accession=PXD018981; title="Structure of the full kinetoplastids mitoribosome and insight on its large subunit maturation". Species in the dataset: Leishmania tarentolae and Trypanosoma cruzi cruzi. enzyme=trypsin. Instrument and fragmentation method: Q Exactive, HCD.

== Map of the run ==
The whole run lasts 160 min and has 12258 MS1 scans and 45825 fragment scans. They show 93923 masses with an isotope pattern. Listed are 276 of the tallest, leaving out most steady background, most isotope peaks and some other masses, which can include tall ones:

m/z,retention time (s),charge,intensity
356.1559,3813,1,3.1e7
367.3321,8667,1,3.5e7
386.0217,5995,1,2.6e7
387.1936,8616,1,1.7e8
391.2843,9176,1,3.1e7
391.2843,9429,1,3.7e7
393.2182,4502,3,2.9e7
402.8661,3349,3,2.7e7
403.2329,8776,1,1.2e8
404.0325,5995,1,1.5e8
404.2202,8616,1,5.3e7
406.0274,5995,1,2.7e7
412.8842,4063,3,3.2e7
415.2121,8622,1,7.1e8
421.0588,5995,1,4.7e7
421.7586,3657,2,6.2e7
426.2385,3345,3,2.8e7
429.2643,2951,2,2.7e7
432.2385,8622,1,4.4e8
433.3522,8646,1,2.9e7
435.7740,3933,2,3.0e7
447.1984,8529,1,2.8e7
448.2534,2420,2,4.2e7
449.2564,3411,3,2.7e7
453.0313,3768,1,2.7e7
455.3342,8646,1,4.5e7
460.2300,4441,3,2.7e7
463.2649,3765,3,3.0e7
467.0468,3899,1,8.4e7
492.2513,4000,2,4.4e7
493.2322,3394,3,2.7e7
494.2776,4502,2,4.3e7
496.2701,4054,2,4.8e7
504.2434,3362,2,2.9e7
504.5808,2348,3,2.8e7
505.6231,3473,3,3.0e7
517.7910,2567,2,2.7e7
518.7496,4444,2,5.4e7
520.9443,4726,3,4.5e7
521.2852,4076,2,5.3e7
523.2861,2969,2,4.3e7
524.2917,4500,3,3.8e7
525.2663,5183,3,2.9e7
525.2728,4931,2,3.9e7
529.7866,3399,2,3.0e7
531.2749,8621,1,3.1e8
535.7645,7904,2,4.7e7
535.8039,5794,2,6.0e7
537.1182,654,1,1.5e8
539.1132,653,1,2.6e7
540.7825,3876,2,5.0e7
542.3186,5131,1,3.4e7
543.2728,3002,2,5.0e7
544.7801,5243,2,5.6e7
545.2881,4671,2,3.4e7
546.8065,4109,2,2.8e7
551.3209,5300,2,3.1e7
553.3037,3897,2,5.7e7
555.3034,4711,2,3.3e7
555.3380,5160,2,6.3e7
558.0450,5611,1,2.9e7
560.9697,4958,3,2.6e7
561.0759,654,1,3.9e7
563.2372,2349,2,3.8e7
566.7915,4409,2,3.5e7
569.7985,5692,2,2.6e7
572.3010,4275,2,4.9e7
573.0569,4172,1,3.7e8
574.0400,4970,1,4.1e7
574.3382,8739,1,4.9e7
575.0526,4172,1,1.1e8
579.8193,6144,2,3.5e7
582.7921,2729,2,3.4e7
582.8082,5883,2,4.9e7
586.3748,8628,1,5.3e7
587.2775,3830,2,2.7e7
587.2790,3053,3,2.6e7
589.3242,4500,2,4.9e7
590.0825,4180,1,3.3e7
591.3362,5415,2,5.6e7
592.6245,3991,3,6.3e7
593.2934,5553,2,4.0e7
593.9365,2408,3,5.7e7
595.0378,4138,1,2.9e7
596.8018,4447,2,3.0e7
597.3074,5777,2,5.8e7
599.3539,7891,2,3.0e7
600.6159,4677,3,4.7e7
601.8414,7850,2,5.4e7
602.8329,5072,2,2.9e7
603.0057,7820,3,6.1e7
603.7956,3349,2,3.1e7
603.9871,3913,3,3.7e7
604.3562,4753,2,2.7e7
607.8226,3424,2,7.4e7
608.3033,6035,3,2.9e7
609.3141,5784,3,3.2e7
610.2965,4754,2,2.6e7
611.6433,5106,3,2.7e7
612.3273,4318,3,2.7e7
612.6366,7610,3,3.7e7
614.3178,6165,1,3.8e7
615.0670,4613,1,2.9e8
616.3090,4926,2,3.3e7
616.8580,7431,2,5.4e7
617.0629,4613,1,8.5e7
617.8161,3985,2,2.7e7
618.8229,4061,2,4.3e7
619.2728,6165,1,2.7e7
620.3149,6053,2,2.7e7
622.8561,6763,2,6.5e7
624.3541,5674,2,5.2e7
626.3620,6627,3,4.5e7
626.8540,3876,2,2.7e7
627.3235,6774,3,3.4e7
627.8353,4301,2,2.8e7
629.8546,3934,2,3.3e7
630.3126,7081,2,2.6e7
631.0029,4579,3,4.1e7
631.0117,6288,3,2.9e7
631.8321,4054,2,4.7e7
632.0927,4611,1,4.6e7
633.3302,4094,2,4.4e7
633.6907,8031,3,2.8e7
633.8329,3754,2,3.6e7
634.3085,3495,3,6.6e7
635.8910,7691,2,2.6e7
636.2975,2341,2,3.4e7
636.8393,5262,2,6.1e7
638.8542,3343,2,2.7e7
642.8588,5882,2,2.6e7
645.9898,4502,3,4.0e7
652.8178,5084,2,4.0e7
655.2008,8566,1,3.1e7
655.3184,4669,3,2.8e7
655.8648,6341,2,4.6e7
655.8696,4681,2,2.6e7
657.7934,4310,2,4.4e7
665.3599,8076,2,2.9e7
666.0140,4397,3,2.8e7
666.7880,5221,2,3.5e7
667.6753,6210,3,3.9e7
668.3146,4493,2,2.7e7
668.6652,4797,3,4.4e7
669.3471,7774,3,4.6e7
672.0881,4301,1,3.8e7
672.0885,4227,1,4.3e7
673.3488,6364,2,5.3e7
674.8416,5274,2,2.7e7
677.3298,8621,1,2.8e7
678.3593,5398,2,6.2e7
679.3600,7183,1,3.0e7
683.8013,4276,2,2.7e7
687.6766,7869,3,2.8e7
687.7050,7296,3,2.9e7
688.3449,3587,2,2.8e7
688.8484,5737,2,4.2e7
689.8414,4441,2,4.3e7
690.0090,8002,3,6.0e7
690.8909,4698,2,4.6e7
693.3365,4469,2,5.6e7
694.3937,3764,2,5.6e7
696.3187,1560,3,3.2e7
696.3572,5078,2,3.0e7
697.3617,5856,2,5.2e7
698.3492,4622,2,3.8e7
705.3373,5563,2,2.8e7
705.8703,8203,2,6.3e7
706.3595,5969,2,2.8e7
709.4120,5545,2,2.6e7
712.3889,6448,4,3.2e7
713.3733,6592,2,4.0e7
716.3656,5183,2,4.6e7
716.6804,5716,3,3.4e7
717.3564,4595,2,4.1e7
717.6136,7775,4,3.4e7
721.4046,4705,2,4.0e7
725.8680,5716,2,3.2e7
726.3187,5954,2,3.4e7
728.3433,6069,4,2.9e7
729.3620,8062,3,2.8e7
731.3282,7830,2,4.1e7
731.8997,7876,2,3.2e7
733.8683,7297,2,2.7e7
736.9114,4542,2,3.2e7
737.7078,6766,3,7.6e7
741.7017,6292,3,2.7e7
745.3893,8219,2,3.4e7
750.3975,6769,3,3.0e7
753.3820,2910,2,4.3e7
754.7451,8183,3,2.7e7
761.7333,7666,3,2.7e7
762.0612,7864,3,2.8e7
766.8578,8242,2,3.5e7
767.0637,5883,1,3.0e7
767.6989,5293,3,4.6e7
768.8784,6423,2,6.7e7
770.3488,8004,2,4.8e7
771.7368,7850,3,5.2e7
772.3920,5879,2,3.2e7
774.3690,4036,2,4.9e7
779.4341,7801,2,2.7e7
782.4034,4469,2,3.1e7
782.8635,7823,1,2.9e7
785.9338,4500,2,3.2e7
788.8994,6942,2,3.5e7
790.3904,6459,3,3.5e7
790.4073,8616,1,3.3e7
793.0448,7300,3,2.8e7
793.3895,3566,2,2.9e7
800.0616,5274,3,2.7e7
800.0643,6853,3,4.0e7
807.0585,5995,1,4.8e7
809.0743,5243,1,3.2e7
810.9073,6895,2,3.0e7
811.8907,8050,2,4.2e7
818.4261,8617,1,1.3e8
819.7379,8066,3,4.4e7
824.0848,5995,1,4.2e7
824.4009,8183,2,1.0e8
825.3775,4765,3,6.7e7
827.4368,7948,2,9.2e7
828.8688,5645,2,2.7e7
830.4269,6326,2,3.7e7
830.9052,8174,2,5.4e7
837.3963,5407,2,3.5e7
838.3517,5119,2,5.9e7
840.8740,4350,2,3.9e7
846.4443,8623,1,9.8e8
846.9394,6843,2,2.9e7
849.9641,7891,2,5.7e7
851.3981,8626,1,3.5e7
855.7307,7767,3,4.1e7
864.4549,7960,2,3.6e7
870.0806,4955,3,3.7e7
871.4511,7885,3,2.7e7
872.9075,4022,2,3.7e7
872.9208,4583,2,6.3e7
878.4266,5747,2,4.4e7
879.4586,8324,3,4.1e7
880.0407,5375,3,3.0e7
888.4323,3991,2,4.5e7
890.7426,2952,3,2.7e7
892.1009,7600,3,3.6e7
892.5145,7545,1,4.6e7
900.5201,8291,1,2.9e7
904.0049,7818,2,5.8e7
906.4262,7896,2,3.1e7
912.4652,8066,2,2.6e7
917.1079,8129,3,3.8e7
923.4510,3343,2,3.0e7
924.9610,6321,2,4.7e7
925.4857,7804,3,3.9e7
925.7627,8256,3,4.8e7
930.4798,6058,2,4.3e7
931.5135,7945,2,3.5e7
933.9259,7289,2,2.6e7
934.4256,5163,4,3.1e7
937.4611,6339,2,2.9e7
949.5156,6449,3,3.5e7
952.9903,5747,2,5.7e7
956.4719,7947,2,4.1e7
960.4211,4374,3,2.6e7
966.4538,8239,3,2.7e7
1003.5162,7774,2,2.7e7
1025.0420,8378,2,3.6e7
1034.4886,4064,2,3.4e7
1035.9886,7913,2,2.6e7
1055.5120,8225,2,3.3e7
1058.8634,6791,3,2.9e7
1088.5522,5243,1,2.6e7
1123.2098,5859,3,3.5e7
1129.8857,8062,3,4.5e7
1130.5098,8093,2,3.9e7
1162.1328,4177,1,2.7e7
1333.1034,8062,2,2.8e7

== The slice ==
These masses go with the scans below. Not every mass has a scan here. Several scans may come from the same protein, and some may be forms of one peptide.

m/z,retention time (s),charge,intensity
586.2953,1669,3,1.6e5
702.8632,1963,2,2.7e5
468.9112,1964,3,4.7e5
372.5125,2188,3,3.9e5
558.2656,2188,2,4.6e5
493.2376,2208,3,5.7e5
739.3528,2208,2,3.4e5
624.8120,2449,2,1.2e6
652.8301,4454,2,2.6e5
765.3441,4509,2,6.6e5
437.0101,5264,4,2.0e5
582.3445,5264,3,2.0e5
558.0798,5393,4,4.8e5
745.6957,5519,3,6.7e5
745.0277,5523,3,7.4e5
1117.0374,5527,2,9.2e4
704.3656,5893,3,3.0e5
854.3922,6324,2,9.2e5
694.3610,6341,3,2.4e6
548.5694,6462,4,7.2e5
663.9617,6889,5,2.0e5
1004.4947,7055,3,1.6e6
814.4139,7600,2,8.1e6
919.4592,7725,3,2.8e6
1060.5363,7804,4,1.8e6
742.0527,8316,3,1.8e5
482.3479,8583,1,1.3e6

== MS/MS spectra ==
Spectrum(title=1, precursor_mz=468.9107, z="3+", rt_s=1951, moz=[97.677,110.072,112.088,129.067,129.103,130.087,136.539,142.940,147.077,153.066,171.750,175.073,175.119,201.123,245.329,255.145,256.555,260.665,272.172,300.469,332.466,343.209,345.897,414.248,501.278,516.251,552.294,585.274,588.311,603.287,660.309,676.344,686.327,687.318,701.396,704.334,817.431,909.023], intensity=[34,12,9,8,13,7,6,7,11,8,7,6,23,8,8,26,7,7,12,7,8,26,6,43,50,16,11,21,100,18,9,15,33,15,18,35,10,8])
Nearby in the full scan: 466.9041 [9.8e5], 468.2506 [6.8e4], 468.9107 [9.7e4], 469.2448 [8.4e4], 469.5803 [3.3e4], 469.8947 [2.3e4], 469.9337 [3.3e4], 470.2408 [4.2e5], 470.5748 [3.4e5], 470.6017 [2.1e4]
Annotated peaks: y(1) +R at 175.119, y(2) +P at 272.172, y(3) +A at 343.209, y(4) +A at 414.248, y(5) +S at 501.278, y(6) +S at 588.311, y(7) +L at 701.396, b(6) at 516.251, b(7) +S at 603.287, b(8) +T at 704.334, y(2)-NH3 at 255.145, b(7)-H2O at 585.274, b(8)-H2O at 686.327, a(8) at 676.344, internal GA at 129.067, internal SS-CO at 147.077, internal SS at 175.073, internal LS at 201.123, imm R-NH3 at 112.088
Assignment: RGAGSSSTLSSAAPR (99%)
Source protein: Treble clef zinc finger domain-containing protein (LtaPh_0611300, A0A640KE11)

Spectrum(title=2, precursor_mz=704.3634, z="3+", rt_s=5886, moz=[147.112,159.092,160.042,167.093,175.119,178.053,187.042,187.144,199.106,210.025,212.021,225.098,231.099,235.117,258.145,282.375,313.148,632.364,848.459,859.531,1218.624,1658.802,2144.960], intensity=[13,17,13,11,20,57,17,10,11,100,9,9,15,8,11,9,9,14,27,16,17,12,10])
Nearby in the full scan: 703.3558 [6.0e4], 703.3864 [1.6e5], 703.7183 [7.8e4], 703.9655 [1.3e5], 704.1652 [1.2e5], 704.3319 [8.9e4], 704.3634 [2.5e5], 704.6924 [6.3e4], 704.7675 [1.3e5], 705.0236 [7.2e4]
Annotated peaks: no ion series assigned
Assignment: no peptide assigned

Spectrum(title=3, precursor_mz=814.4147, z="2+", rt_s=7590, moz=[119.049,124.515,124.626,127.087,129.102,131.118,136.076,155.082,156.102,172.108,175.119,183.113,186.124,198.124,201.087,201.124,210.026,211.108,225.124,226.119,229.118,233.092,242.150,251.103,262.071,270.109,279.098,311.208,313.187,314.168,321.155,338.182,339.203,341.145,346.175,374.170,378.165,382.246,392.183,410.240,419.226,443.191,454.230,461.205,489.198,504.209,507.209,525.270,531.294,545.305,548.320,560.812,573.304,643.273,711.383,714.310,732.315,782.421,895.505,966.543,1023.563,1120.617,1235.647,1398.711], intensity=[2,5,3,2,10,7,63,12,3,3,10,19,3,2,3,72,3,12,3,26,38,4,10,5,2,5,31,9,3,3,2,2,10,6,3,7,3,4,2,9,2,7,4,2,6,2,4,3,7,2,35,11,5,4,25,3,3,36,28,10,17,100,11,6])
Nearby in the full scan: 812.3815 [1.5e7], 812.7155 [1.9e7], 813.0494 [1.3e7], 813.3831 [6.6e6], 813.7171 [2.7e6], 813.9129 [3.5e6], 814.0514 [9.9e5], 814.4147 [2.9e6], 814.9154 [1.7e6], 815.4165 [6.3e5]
Annotated peaks: no ion series assigned
Assignment: none found
Part of the spectrum fits: EVYDPGALAYPLYR [z=2] - y(1) at 175.119, b(2) at 229.118, y(2) at 338.182, b(3) at 392.183, b(4) at 507.209, y(4) at 548.320, y(5) at 711.383, b(7) at 732.315, y(6) at 782.421, y(7) at 895.505, y(8) at 966.543, y(9) at 1023.563, y(10) at 1120.617, y(11) at 1235.647, y(12) at 1398.711

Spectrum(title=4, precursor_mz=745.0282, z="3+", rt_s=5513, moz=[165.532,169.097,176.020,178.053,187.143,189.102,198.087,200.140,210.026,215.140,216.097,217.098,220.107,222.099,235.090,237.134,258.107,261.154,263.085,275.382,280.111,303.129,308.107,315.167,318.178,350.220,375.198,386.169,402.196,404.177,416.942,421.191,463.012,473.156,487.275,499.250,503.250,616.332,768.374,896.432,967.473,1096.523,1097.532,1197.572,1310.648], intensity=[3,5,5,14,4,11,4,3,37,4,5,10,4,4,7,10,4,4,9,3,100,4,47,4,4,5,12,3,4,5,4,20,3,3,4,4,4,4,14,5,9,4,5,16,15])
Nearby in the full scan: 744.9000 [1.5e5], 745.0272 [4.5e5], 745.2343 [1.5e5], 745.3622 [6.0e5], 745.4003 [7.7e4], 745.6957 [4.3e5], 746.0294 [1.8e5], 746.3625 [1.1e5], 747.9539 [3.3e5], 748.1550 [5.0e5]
Annotated peaks: y(2) +NK at 261.154, y(3) +G at 318.178, y(4) +G at 375.198, y(7) +HQQ at 768.374, y(8) +Q at 896.432, y(9) +A at 967.473, y(10) +E at 1096.523, y(11) +T at 1197.572, y(12) +L at 1310.648, b(2) +C(+57.02)F at 308.107, b(3) +L at 421.191, a(2) at 280.111, internal LT-CO at 187.143, internal SQ-H2O at 198.087, internal LT at 215.140, internal SQ at 216.097, internal SSQ at 303.129, internal SQV at 315.167, internal SSQV at 402.196, internal TSSQ at 404.177, y(10) M+1 at 1097.532
Assignment: C(+57.02)FLTSSQVLTEAQHQQGGNK (99%)
Source protein: Treble clef zinc finger domain-containing protein (LtaPh_0611300, A0A640KE11)

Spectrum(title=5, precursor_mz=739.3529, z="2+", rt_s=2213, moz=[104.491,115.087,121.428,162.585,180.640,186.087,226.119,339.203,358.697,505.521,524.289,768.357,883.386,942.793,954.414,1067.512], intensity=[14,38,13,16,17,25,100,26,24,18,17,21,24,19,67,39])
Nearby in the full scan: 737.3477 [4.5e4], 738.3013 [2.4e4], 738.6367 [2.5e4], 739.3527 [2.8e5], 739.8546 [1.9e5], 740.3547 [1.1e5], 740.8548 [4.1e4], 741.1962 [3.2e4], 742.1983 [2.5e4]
Annotated peaks: y(6) at 768.357, y(7) +D at 883.386, y(8) +A at 954.414, y(9) +L at 1067.512, b(2) +AN at 186.087, b(5) +PQL at 524.289, internal PQ at 226.119, internal PQL at 339.203
Assignment: ANPQLADAHQC(+57.02)PR (90%)
Source protein: Treble clef zinc finger domain-containing protein (LtaPh_0611300, A0A640KE11)

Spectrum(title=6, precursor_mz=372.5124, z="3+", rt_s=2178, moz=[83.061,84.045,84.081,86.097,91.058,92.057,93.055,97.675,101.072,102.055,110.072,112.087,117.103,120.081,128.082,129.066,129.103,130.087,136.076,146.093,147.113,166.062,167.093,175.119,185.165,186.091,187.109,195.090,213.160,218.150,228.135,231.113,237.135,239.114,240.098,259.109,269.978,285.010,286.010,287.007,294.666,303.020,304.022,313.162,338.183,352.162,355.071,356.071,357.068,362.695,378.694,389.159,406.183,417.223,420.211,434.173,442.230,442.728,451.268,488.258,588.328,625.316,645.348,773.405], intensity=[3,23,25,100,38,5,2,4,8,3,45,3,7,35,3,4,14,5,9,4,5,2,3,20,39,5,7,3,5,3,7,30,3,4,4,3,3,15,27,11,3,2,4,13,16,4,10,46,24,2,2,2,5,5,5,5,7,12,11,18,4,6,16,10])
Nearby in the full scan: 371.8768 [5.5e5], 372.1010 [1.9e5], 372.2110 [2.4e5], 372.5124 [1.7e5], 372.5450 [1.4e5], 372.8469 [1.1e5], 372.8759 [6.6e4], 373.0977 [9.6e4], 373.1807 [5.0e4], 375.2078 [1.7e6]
Annotated peaks: y(1) +R at 175.119, y(3) +NQ at 417.223, y(4) +A at 488.258, y(5) +H at 625.316, y(5)^2 at 313.162, y(6)^2 +V at 362.695, y(7)^2 +D at 420.211, b(2)-H2O at 259.109, a(1) at 102.055, internal DVH at 352.162, imm E-H2O at 84.045, imm Q at 101.072, imm H at 110.072, imm R-NH3 at 112.087, imm F at 120.081
Assignment: EFDVHANQR (99%)
Source protein: Treble clef zinc finger domain-containing protein (LtaPh_0611300, A0A640KE11)
Looks chimeric with: LVQQGHIYR [z=3] - b(2) at 213.160, y(2) at 338.183, y(3) at 451.268, y(4) at 588.328, y(5) at 645.348, y(6) at 773.405

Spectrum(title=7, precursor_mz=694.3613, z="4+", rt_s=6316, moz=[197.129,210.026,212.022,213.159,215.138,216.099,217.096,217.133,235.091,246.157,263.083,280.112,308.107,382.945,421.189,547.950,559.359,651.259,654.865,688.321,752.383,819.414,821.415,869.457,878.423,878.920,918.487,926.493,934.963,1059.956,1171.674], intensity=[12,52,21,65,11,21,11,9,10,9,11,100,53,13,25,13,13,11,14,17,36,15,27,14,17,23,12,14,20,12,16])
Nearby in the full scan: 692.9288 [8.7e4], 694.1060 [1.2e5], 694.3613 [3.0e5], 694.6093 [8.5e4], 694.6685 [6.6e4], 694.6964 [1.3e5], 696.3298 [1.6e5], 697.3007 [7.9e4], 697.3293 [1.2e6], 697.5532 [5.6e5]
Annotated peaks: y(2) +AR at 246.157, y(5) +LLS at 559.359, y(11) at 1171.674, y(12)^2 +H at 654.865, y(16)^2 at 869.457, b(2) +C(+57.02)F at 308.107, b(3) +L at 421.189, a(2) at 280.112
Assignment: C(+57.02)FLTSSQVLTEAQHQQGGNKLLSAR as its M+1 isotope (90%)
Source protein: Treble clef zinc finger domain-containing protein (LtaPh_0611300, A0A640KE11)

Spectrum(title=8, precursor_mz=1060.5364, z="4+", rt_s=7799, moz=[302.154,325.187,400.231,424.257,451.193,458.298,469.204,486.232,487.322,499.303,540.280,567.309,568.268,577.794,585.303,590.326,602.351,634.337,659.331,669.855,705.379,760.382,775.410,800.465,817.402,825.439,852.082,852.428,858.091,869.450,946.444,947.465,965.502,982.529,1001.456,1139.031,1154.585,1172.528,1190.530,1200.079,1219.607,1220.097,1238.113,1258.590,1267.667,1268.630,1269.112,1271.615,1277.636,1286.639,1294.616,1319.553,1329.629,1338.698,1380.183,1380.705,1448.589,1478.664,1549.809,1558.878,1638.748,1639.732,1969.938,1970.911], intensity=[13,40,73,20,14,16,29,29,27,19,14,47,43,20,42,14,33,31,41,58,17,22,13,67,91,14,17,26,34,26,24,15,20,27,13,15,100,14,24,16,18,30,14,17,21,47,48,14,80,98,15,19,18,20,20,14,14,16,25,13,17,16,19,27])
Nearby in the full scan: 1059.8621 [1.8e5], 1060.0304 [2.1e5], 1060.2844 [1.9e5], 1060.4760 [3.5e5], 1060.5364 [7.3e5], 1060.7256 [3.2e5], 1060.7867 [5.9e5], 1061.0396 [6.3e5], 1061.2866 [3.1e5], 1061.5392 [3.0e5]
Annotated peaks: y(3) +RRR at 487.322, y(4) +D at 602.351, y(21)^2 at 1238.113, y(22)^2 +P at 1286.639, y(22)^3 at 858.091, b(6) at 486.232, b(7) +V at 585.303, b(10) +GNL at 869.450, b(11) +L at 982.529, b(13) +GD at 1154.585, b(14) +L at 1267.667, b(15) +A at 1338.698, y(22)-H2O^2 at 1277.636, b(6)-NH3 at 469.204, b(7)-NH3 at 568.268, b(10)-NH3 at 852.428, b(11)-NH3 at 965.502, b(18)-H2O at 1549.809
Assignment: VGGSANVGNLLGDLAAASVPPPSTHQEGEQTPQEVLDDRRR as its M+1 isotope (90%)

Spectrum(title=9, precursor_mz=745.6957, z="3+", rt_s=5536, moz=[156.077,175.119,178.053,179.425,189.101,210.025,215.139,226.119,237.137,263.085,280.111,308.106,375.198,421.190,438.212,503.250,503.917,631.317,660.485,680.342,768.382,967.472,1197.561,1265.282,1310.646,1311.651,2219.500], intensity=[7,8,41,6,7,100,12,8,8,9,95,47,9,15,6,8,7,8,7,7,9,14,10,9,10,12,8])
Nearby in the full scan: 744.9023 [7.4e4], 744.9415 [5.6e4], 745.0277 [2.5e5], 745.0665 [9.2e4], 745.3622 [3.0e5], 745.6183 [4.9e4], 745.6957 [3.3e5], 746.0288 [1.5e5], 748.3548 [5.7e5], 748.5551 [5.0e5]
Annotated peaks: y(4) at 375.198, y(6) +QQ at 631.317, y(7) +H at 768.382, y(9) +AQ at 967.472, y(11) +TE at 1197.561, y(12) +L at 1310.646, b(2) +C(+57.02)F at 308.106, b(3) +L at 421.190, a(2) at 280.111, internal LT at 215.139, y(12) M+1 at 1311.651
Assignment: C(+57.02)FLTSSQVLTEAQHQQGGNK as its M+2 isotope (90%)
Source protein: Treble clef zinc finger domain-containing protein (LtaPh_0611300, A0A640KE11)

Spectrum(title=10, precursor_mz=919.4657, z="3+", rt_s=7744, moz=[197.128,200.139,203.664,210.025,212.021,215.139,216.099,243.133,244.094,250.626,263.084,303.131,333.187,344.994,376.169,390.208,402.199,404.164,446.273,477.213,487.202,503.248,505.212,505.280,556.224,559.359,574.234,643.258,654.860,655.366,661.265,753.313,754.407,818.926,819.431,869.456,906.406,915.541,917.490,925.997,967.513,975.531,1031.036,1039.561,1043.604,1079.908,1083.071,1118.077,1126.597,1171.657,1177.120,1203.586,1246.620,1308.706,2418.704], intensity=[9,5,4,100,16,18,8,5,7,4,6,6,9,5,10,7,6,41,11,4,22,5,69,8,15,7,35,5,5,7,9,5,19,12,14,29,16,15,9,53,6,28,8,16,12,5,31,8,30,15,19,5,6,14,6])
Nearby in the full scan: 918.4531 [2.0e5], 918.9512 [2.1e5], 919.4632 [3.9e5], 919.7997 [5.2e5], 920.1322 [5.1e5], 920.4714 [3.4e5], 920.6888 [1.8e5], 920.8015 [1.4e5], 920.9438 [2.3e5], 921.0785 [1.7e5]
Annotated peaks: y(3) +SAR at 333.187, y(4) +L at 446.273, y(5) +L at 559.359, y(9) at 915.541, y(10) +Q at 1043.604, y(11) +Q at 1171.657, y(12) +H at 1308.706, y(12)^2 at 654.860, y(14)^2 +AQ at 754.407, y(15)^2 +E at 818.926, y(16)^2 +T at 869.456, y(17)^2 +L at 925.997, y(18)^2 +V at 975.531, y(19)^2 +Q at 1039.561, y(20)^2 +S at 1083.071, y(21)^2 +S at 1126.597, y(22)^2 +T at 1177.120, b(3) +C(+39.99)FL at 404.164, b(4) +T at 505.212, b(8) at 906.406, y(17)-NH3^2 at 917.490, y(19)-NH3^2 at 1031.036, y(21)-NH3^2 at 1118.077, b(4)-H2O at 487.202, b(5)-H2O at 574.234, b(6)-H2O at 661.265, b(22)-H2O^2 at 1203.586, a(2) at 263.084, a(3) at 376.169, internal LT-H2O at 197.128, internal LT at 215.139, internal SQ at 216.099, internal SSQ at 303.131, internal SSQV at 402.199, y(12)^2 M+1 at 655.366, y(15)^2 M+1 at 819.431
Assignment: C(+39.99)FLTSSQVLTEAQHQQGGNKLLSAR (70%)
Source protein: Treble clef zinc finger domain-containing protein (LtaPh_0611300, A0A640KE11), if the peptide is right

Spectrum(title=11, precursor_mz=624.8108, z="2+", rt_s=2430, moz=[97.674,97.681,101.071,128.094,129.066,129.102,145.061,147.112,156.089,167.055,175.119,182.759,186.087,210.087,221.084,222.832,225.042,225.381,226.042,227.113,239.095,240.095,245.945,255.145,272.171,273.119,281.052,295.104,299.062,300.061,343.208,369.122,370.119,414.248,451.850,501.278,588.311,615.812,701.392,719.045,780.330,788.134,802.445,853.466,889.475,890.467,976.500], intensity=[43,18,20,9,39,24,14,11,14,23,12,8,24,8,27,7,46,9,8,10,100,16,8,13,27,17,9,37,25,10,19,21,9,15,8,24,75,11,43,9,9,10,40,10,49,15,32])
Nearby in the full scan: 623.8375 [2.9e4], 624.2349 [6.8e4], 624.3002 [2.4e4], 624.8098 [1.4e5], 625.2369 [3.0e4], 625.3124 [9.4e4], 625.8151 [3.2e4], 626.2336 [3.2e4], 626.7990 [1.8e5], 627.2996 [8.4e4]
Against scan 1, this peptide measures about 156.10 Da lighter. Shared peaks include that scan's y(1), y(2), y(3), y(4), y(5), y(6) and y(7).
Annotated peaks: y(1) +R at 175.119, y(2) +P at 272.171, y(3) +A at 343.208, y(4) +A at 414.248, y(5) +S at 501.278, y(6) +S at 588.311, y(7) +L at 701.392, y(8) +T at 802.445, y(9) +S at 889.475, y(10) +S at 976.500, b(2) +GA at 129.066, b(3) +G at 186.087, b(4) +S at 273.119, y(2)-NH3 at 255.145, a(2) at 101.071, precursor-H2O^2 at 615.812, internal GS at 145.061
Assignment: GAGSSSTLSSAAPR (99%)
Source protein: Treble clef zinc finger domain-containing protein (LtaPh_0611300, A0A640KE11)

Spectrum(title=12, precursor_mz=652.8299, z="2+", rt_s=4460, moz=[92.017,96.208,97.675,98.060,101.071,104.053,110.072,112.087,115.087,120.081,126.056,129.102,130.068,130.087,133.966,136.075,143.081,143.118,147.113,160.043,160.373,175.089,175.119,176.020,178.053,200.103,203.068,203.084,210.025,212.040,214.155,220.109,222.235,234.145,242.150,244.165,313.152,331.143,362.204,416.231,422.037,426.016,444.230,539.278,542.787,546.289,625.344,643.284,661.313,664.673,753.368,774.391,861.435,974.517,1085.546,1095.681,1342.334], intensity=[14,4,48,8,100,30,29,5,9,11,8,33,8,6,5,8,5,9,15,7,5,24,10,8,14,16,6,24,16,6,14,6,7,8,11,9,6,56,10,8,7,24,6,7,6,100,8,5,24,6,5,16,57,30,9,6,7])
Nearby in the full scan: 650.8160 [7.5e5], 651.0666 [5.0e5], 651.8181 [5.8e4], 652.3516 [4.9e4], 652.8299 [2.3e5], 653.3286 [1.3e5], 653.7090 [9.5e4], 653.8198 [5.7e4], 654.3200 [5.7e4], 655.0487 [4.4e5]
Annotated peaks: y(1) +K at 147.113, y(2) +S at 234.145, y(3) +Q at 362.204, y(5) +PS at 546.289, y(6) +D at 661.313, y(7) +I at 774.391, y(8) +S at 861.435, y(9) +L at 974.517, b(2) +MA at 203.084, b(3) +Q at 331.143, b(4) +L at 444.230, y(1)-H2O at 129.102, y(1)-NH3 at 130.087, y(10)-NH3 at 1085.546, y(10)-H2O^2 at 542.787, a(2) at 175.089, a(4) at 416.231, internal AQ at 200.103, internal QL-CO at 214.155, internal QL at 242.150, internal PSQ at 313.152, imm Q at 101.071, imm M at 104.053
Assignment: MAQLSIDPSQSK (99%)
Source protein: RNA helicase (LtaPh_3629000, A0A640KVV3)

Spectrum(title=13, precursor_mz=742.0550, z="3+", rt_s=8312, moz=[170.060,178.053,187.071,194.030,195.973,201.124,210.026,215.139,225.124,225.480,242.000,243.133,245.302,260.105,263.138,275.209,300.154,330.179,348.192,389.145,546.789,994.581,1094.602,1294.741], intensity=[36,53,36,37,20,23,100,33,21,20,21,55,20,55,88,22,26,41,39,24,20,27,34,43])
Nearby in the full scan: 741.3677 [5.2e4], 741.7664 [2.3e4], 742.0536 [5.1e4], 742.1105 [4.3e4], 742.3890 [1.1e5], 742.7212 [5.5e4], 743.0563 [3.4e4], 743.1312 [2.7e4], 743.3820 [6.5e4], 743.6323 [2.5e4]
Annotated peaks: y(2) +KK at 275.209, y(9) at 1094.602, y(11) +SL at 1294.741, b(2) +AD at 187.071, b(3) +L at 300.154
Assignment: ADLEMQIESLTEELAYLKK (80%)
Source protein: Keratin, type I cytoskeletal 10 (KRT10, P13645, Homo sapiens) (or a close relative), a common contaminant, if the peptide is right

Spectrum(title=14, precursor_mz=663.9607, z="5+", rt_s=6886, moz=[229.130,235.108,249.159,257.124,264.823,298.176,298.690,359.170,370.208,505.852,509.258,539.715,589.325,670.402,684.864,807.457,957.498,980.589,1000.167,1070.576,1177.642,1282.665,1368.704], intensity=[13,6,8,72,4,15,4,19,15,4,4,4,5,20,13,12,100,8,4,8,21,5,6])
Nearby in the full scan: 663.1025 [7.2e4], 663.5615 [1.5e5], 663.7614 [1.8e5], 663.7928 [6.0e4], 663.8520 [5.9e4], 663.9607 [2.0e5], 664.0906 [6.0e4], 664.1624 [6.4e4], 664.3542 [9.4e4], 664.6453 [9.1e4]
Annotated peaks: y(5) at 670.402, y(6) +H at 807.457, y(10) at 1177.642, y(10)^2 at 589.325, b(15) at 1368.704, b(15)^2 at 684.864, y(3)-NH3^2 at 229.130, internal PVT at 298.176, internal PFN at 359.170
Assignment: RPKPPGADAHGAAAAPFNLPVTPSSVHPVIWR as its M+2 isotope (55%)
Source protein: Treble clef zinc finger domain-containing protein (LtaPh_0611300, A0A640KE11), if the peptide is right

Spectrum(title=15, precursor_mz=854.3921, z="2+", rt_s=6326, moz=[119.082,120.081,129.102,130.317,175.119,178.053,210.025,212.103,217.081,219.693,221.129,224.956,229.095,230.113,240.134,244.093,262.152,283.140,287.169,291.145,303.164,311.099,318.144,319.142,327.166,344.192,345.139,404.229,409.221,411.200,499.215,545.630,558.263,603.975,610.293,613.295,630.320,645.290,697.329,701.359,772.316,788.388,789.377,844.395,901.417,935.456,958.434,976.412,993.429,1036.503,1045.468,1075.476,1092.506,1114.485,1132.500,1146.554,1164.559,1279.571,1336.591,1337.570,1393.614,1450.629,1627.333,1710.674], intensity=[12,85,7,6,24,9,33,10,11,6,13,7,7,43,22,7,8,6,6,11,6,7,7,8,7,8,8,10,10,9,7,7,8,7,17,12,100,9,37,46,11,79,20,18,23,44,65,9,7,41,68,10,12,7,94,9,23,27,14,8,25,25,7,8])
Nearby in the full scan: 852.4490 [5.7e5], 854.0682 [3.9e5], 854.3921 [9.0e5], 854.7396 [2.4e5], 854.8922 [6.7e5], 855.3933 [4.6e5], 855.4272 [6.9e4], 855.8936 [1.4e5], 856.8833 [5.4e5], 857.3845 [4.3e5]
Annotated peaks: y(1) +R at 175.119, y(2) +S at 262.152, y(3) +F at 409.221, y(6) +GGS at 610.293, y(7) +S at 697.329, y(8) +F at 844.395, y(9) +G at 901.417, y(10) +G at 958.434, y(11) +S at 1045.468, y(12) +S at 1132.500, y(13) +F at 1279.571, y(14) +G at 1336.591, y(15) +G at 1393.614, y(16) +G at 1450.629, y(12)-H2O at 1114.485, b(3)-H2O at 240.134, b(6)-H2O at 411.200, b(7)-H2O at 558.263, internal GGGF at 319.142, imm F at 120.081
Assignment: GSLGGGFSSGGFSGGSFSR (99%)
Source protein: Keratin, type I cytoskeletal 10 (KRT10, P13645, Homo sapiens) (or a close relative), a common contaminant

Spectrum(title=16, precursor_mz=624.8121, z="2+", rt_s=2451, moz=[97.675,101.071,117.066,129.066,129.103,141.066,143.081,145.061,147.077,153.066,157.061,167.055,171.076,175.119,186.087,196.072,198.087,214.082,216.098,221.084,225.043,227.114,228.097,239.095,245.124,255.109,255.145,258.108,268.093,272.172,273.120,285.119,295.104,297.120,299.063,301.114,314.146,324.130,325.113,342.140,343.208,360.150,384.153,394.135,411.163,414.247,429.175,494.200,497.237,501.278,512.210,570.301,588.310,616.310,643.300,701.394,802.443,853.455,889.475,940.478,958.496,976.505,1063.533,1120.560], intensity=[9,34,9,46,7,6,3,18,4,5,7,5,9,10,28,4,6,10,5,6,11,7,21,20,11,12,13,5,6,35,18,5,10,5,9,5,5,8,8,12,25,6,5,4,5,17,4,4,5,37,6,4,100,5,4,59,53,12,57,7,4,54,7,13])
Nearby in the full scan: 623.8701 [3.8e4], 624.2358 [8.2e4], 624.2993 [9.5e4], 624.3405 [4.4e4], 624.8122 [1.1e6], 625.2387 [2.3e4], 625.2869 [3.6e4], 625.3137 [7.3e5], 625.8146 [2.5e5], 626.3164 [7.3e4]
Same precursor as scan 11 and at about the same time. The peaks in common include scan 11's y(3), y(4), y(5), y(6), y(7), y(8), y(9) and y(10).
Annotated peaks: y(1) +R at 175.119, y(2) +P at 272.172, y(3) +A at 343.208, y(4) +A at 414.247, y(5) +S at 501.278, y(6) +S at 588.310, y(7) +L at 701.394, y(8) +T at 802.443, y(9) +S at 889.475, y(10) +S at 976.505, y(11) +S at 1063.533, y(12) +G at 1120.560, b(2) +GA at 129.066, b(3) +G at 186.087, b(4) +S at 273.120, b(5) +S at 360.150, y(2)-NH3 at 255.145, y(6)-H2O at 570.301, y(10)-H2O at 958.496, b(4)-H2O at 255.109, b(5)-H2O at 342.140, b(6)-H2O at 429.175, b(8)-H2O at 643.300, a(2) at 101.071, a(4) at 245.124, internal GS-CO at 117.066, internal AA at 143.081, internal GS at 145.061, internal AGS-H2O at 198.087, internal AGS at 216.098
Assignment: GAGSSSTLSSAAPR (99%)
Source protein: Treble clef zinc finger domain-containing protein (LtaPh_0611300, A0A640KE11)

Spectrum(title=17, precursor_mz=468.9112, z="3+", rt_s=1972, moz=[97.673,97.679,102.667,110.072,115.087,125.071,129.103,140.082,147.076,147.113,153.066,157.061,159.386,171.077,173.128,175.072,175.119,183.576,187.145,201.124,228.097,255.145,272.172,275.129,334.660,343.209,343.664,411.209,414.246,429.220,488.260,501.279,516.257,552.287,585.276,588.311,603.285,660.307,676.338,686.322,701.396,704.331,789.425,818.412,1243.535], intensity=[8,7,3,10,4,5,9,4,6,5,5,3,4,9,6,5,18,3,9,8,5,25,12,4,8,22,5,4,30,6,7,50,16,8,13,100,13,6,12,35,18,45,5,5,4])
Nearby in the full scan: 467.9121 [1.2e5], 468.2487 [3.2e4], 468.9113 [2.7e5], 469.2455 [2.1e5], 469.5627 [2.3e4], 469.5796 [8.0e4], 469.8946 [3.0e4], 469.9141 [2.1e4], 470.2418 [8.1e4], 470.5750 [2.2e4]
Same precursor as scan 1 and at about the same time. Recurring here: scan 1's b(8), y(1), y(2), y(3), y(4), y(5), y(6) and y(7).
Annotated peaks: y(1) +R at 175.119, y(2) +P at 272.172, y(3) +A at 343.209, y(4) +A at 414.246, y(5) +S at 501.279, y(6) +S at 588.311, y(7) +L at 701.396, b(5) at 429.220, b(6) +S at 516.257, b(7) +S at 603.285, b(8) +T at 704.331, y(2)-NH3 at 255.145, b(5)-H2O at 411.209, b(7)-H2O at 585.276, b(8)-H2O at 686.322, b(8)-H2O^2 at 343.664, a(6) at 488.260, a(8) at 676.338, internal SS-CO at 147.076, internal SS-H2O at 157.061, internal LS-CO at 173.128, internal SS at 175.072, internal LS at 201.124
Assignment: RGAGSSSTLSSAAPR (99%)
Source protein: Treble clef zinc finger domain-containing protein (LtaPh_0611300, A0A640KE11)

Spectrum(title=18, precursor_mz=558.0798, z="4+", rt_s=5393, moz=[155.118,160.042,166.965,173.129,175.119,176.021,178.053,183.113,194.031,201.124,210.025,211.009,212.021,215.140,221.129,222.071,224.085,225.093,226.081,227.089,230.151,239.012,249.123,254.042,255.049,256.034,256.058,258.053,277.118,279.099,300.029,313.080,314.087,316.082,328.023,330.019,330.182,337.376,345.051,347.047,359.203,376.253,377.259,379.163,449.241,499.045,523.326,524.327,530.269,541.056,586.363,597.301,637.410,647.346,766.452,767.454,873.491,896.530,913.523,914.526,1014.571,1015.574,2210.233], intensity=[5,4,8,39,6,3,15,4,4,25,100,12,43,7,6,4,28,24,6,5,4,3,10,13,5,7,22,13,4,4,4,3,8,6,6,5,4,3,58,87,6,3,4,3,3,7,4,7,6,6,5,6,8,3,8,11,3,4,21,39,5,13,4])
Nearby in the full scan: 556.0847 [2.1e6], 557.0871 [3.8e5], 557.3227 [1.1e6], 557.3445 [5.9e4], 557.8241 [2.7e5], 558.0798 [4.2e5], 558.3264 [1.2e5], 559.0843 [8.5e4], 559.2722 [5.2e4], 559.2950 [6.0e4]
Annotated peaks: no ion series assigned
Assignment: no peptide assigned

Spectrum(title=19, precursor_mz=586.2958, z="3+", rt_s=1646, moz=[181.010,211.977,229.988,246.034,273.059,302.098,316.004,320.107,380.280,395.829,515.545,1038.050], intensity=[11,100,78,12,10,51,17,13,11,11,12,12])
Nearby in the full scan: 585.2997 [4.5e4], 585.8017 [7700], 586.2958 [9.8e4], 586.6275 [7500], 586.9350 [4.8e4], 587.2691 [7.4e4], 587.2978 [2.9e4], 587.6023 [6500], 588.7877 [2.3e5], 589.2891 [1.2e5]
Annotated peaks: no ion series assigned
Assignment: unidentified

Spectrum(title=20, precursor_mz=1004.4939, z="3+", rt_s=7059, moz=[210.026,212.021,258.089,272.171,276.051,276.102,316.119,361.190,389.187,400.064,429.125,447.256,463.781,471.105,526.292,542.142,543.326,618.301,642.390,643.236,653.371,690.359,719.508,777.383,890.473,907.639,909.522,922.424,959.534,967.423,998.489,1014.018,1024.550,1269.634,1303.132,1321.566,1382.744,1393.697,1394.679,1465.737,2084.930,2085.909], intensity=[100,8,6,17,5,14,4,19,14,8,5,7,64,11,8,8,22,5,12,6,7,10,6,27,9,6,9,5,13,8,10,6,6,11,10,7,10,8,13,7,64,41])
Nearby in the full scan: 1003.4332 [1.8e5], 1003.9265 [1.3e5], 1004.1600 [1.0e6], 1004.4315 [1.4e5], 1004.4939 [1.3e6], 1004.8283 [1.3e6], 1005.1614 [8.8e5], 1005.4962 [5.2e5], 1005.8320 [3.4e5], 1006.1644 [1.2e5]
Annotated peaks: no ion series assigned
Assignment: unknown

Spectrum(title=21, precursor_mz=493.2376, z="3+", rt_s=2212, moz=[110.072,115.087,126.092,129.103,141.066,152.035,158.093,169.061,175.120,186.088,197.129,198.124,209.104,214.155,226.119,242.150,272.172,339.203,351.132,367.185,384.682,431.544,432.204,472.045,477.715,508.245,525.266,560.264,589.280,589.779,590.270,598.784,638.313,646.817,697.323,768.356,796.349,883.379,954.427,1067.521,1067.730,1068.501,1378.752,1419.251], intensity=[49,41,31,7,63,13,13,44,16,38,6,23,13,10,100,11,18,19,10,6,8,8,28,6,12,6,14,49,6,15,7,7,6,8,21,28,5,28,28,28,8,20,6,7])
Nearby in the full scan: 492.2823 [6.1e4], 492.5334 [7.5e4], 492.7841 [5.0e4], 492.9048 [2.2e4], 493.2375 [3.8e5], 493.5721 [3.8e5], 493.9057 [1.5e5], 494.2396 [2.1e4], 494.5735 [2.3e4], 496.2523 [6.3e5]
The same neutral mass as scan 5, at another charge and at about the same time. Recurring here: that scan's b(2), y(6), y(7) and y(8).
Annotated peaks: y(1) +R at 175.120, y(2) +P at 272.172, y(3) +C(+57.02) at 432.204, y(4) +Q at 560.264, y(5) +H at 697.323, y(6) +A at 768.356, y(6)^2 at 384.682, y(7) +D at 883.379, y(8) +A at 954.427, y(8)^2 at 477.715, y(11)^2 +PQL at 646.817, y(11)^3 at 431.544, b(2) +AN at 186.088, y(10)-H2O^2 at 589.280, y(10)-NH3^2 at 589.779, b(2)-NH3 at 169.061, a(2) at 158.093, internal PQ-CO at 198.124, internal AH at 209.104, internal QL-CO at 214.155, internal PQ at 226.119, internal QL at 242.150, internal PQL at 339.203, internal PQLAD at 525.266, imm H at 110.072
Assignment: ANPQLADAHQC(+57.02)PR (99%)
Source protein: Treble clef zinc finger domain-containing protein (LtaPh_0611300, A0A640KE11)

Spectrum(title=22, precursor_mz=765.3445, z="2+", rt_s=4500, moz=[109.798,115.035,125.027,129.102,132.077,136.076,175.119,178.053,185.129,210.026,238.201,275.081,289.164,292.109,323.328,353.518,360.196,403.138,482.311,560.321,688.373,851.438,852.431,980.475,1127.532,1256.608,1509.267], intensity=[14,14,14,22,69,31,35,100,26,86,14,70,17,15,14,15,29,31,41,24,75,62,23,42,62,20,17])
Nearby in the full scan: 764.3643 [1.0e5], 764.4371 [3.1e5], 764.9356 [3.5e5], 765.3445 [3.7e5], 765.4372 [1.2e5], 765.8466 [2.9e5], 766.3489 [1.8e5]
Annotated peaks: y(1) +R at 175.119, y(2) +N at 289.164, y(3) +A at 360.196, y(5) +TV at 560.321, y(7) +GA at 688.373, y(8) +Y at 851.438, y(9) +E at 980.475, y(10) +F at 1127.532, b(2) +NC(+57.02) at 275.081, b(3) +Q at 403.138, imm Y at 136.076
Assignment: NC(+57.02)QFEYGATVANR (99%)
Source protein: Treble clef zinc finger domain-containing protein (LtaPh_0611300, A0A640KE11)

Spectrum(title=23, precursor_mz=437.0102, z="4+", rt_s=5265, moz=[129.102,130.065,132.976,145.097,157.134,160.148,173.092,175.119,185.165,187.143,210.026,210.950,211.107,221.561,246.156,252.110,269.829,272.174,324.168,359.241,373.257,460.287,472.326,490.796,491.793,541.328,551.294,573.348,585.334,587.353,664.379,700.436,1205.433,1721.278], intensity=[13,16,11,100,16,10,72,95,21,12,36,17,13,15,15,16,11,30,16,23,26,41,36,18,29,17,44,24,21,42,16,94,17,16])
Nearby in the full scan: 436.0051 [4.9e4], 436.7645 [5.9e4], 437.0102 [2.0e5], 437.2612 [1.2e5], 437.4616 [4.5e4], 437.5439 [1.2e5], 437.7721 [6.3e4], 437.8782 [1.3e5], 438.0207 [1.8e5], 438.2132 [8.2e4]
Annotated peaks: y(1) +R at 175.119, y(3) +VV at 373.257, y(5) +PD at 585.334, y(8)^2 +IQR at 491.793, y(9)^2 +V at 541.328, b(3) +SVH at 324.168, b(5) +NL at 551.294, b(6) +L at 664.379
Assignment: SVHNLLVIQRPDVVR (99%)
Source protein: Treble clef zinc finger domain-containing protein (LtaPh_0611300, A0A640KE11)

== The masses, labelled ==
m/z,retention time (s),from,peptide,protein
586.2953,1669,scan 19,unlabelled,-
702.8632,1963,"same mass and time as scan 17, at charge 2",RGAGSSSTLSSAAPR,Treble clef zinc finger domain-containing protein (A0A640KE11)
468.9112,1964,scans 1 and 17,RGAGSSSTLSSAAPR,Treble clef zinc finger domain-containing protein (A0A640KE11)
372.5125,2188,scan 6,EFDVHANQR,Treble clef zinc finger domain-containing protein (A0A640KE11)
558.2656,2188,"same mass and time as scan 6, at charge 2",EFDVHANQR,Treble clef zinc finger domain-containing protein (A0A640KE11)
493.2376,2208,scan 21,ANPQLADAHQC(+57.02)PR,Treble clef zinc finger domain-containing protein (A0A640KE11)
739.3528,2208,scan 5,ANPQLADAHQC(+57.02)PR,Treble clef zinc finger domain-containing protein (A0A640KE11)
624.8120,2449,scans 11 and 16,GAGSSSTLSSAAPR,Treble clef zinc finger domain-containing protein (A0A640KE11)
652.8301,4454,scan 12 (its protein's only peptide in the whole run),MAQLSIDPSQSK,RNA helicase (A0A640KVV3) (rests on one peptide)
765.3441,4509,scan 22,NC(+57.02)QFEYGATVANR,Treble clef zinc finger domain-containing protein (A0A640KE11)
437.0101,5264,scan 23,SVHNLLVIQRPDVVR,Treble clef zinc finger domain-containing protein (A0A640KE11)
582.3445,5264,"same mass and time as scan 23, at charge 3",SVHNLLVIQRPDVVR,Treble clef zinc finger domain-containing protein (A0A640KE11)
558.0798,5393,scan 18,unlabelled,-
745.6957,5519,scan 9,C(+57.02)FLTSSQVLTEAQHQQGGNK as its M+2 isotope,Treble clef zinc finger domain-containing protein (A0A640KE11)
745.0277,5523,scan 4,C(+57.02)FLTSSQVLTEAQHQQGGNK,Treble clef zinc finger domain-containing protein (A0A640KE11)
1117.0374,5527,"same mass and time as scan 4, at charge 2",C(+57.02)FLTSSQVLTEAQHQQGGNK,Treble clef zinc finger domain-containing protein (A0A640KE11)
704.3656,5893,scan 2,unlabelled,-
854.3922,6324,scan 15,GSLGGGFSSGGFSGGSFSR,"KRT10 of Homo sapiens (or a close relative), a contaminant"
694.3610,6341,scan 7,C(+57.02)FLTSSQVLTEAQHQQGGNKLLSAR as its M+1 isotope,Treble clef zinc finger domain-containing protein (A0A640KE11)
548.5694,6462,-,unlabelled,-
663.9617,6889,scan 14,RPKPPGADAHGAAAAPFNLPVTPSSVHPVIWR as its M+2 isotope (uncertain),"Treble clef zinc finger domain-containing protein (A0A640KE11), if the peptide is right"
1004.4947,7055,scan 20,unlabelled,-
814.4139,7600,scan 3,unlabelled,-
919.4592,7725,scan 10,C(+39.99)FLTSSQVLTEAQHQQGGNKLLSAR (uncertain),"Treble clef zinc finger domain-containing protein (A0A640KE11), if the peptide is right"
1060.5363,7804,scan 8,VGGSANVGNLLGDLAAASVPPPSTHQEGEQTPQEVLDDRRR as its M+1 isotope,-
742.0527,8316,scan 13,ADLEMQIESLTEELAYLKK (uncertain),"KRT10 of Homo sapiens (or a close relative), a contaminant, if the peptide is right"
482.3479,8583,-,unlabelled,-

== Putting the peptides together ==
- Scans 1, 4, 5, 6, 7, 9, 11, 16, 17, 21, 22 and 23: 8 peptides of Treble clef zinc finger domain-containing protein (LtaPh_0611300, A0A640KE11). These scans cover residues 93-101, 155-167, 310-324, 362-374, 390-404 and 457-481 of its 519 residues. Scans 10 and 14 may belong here too.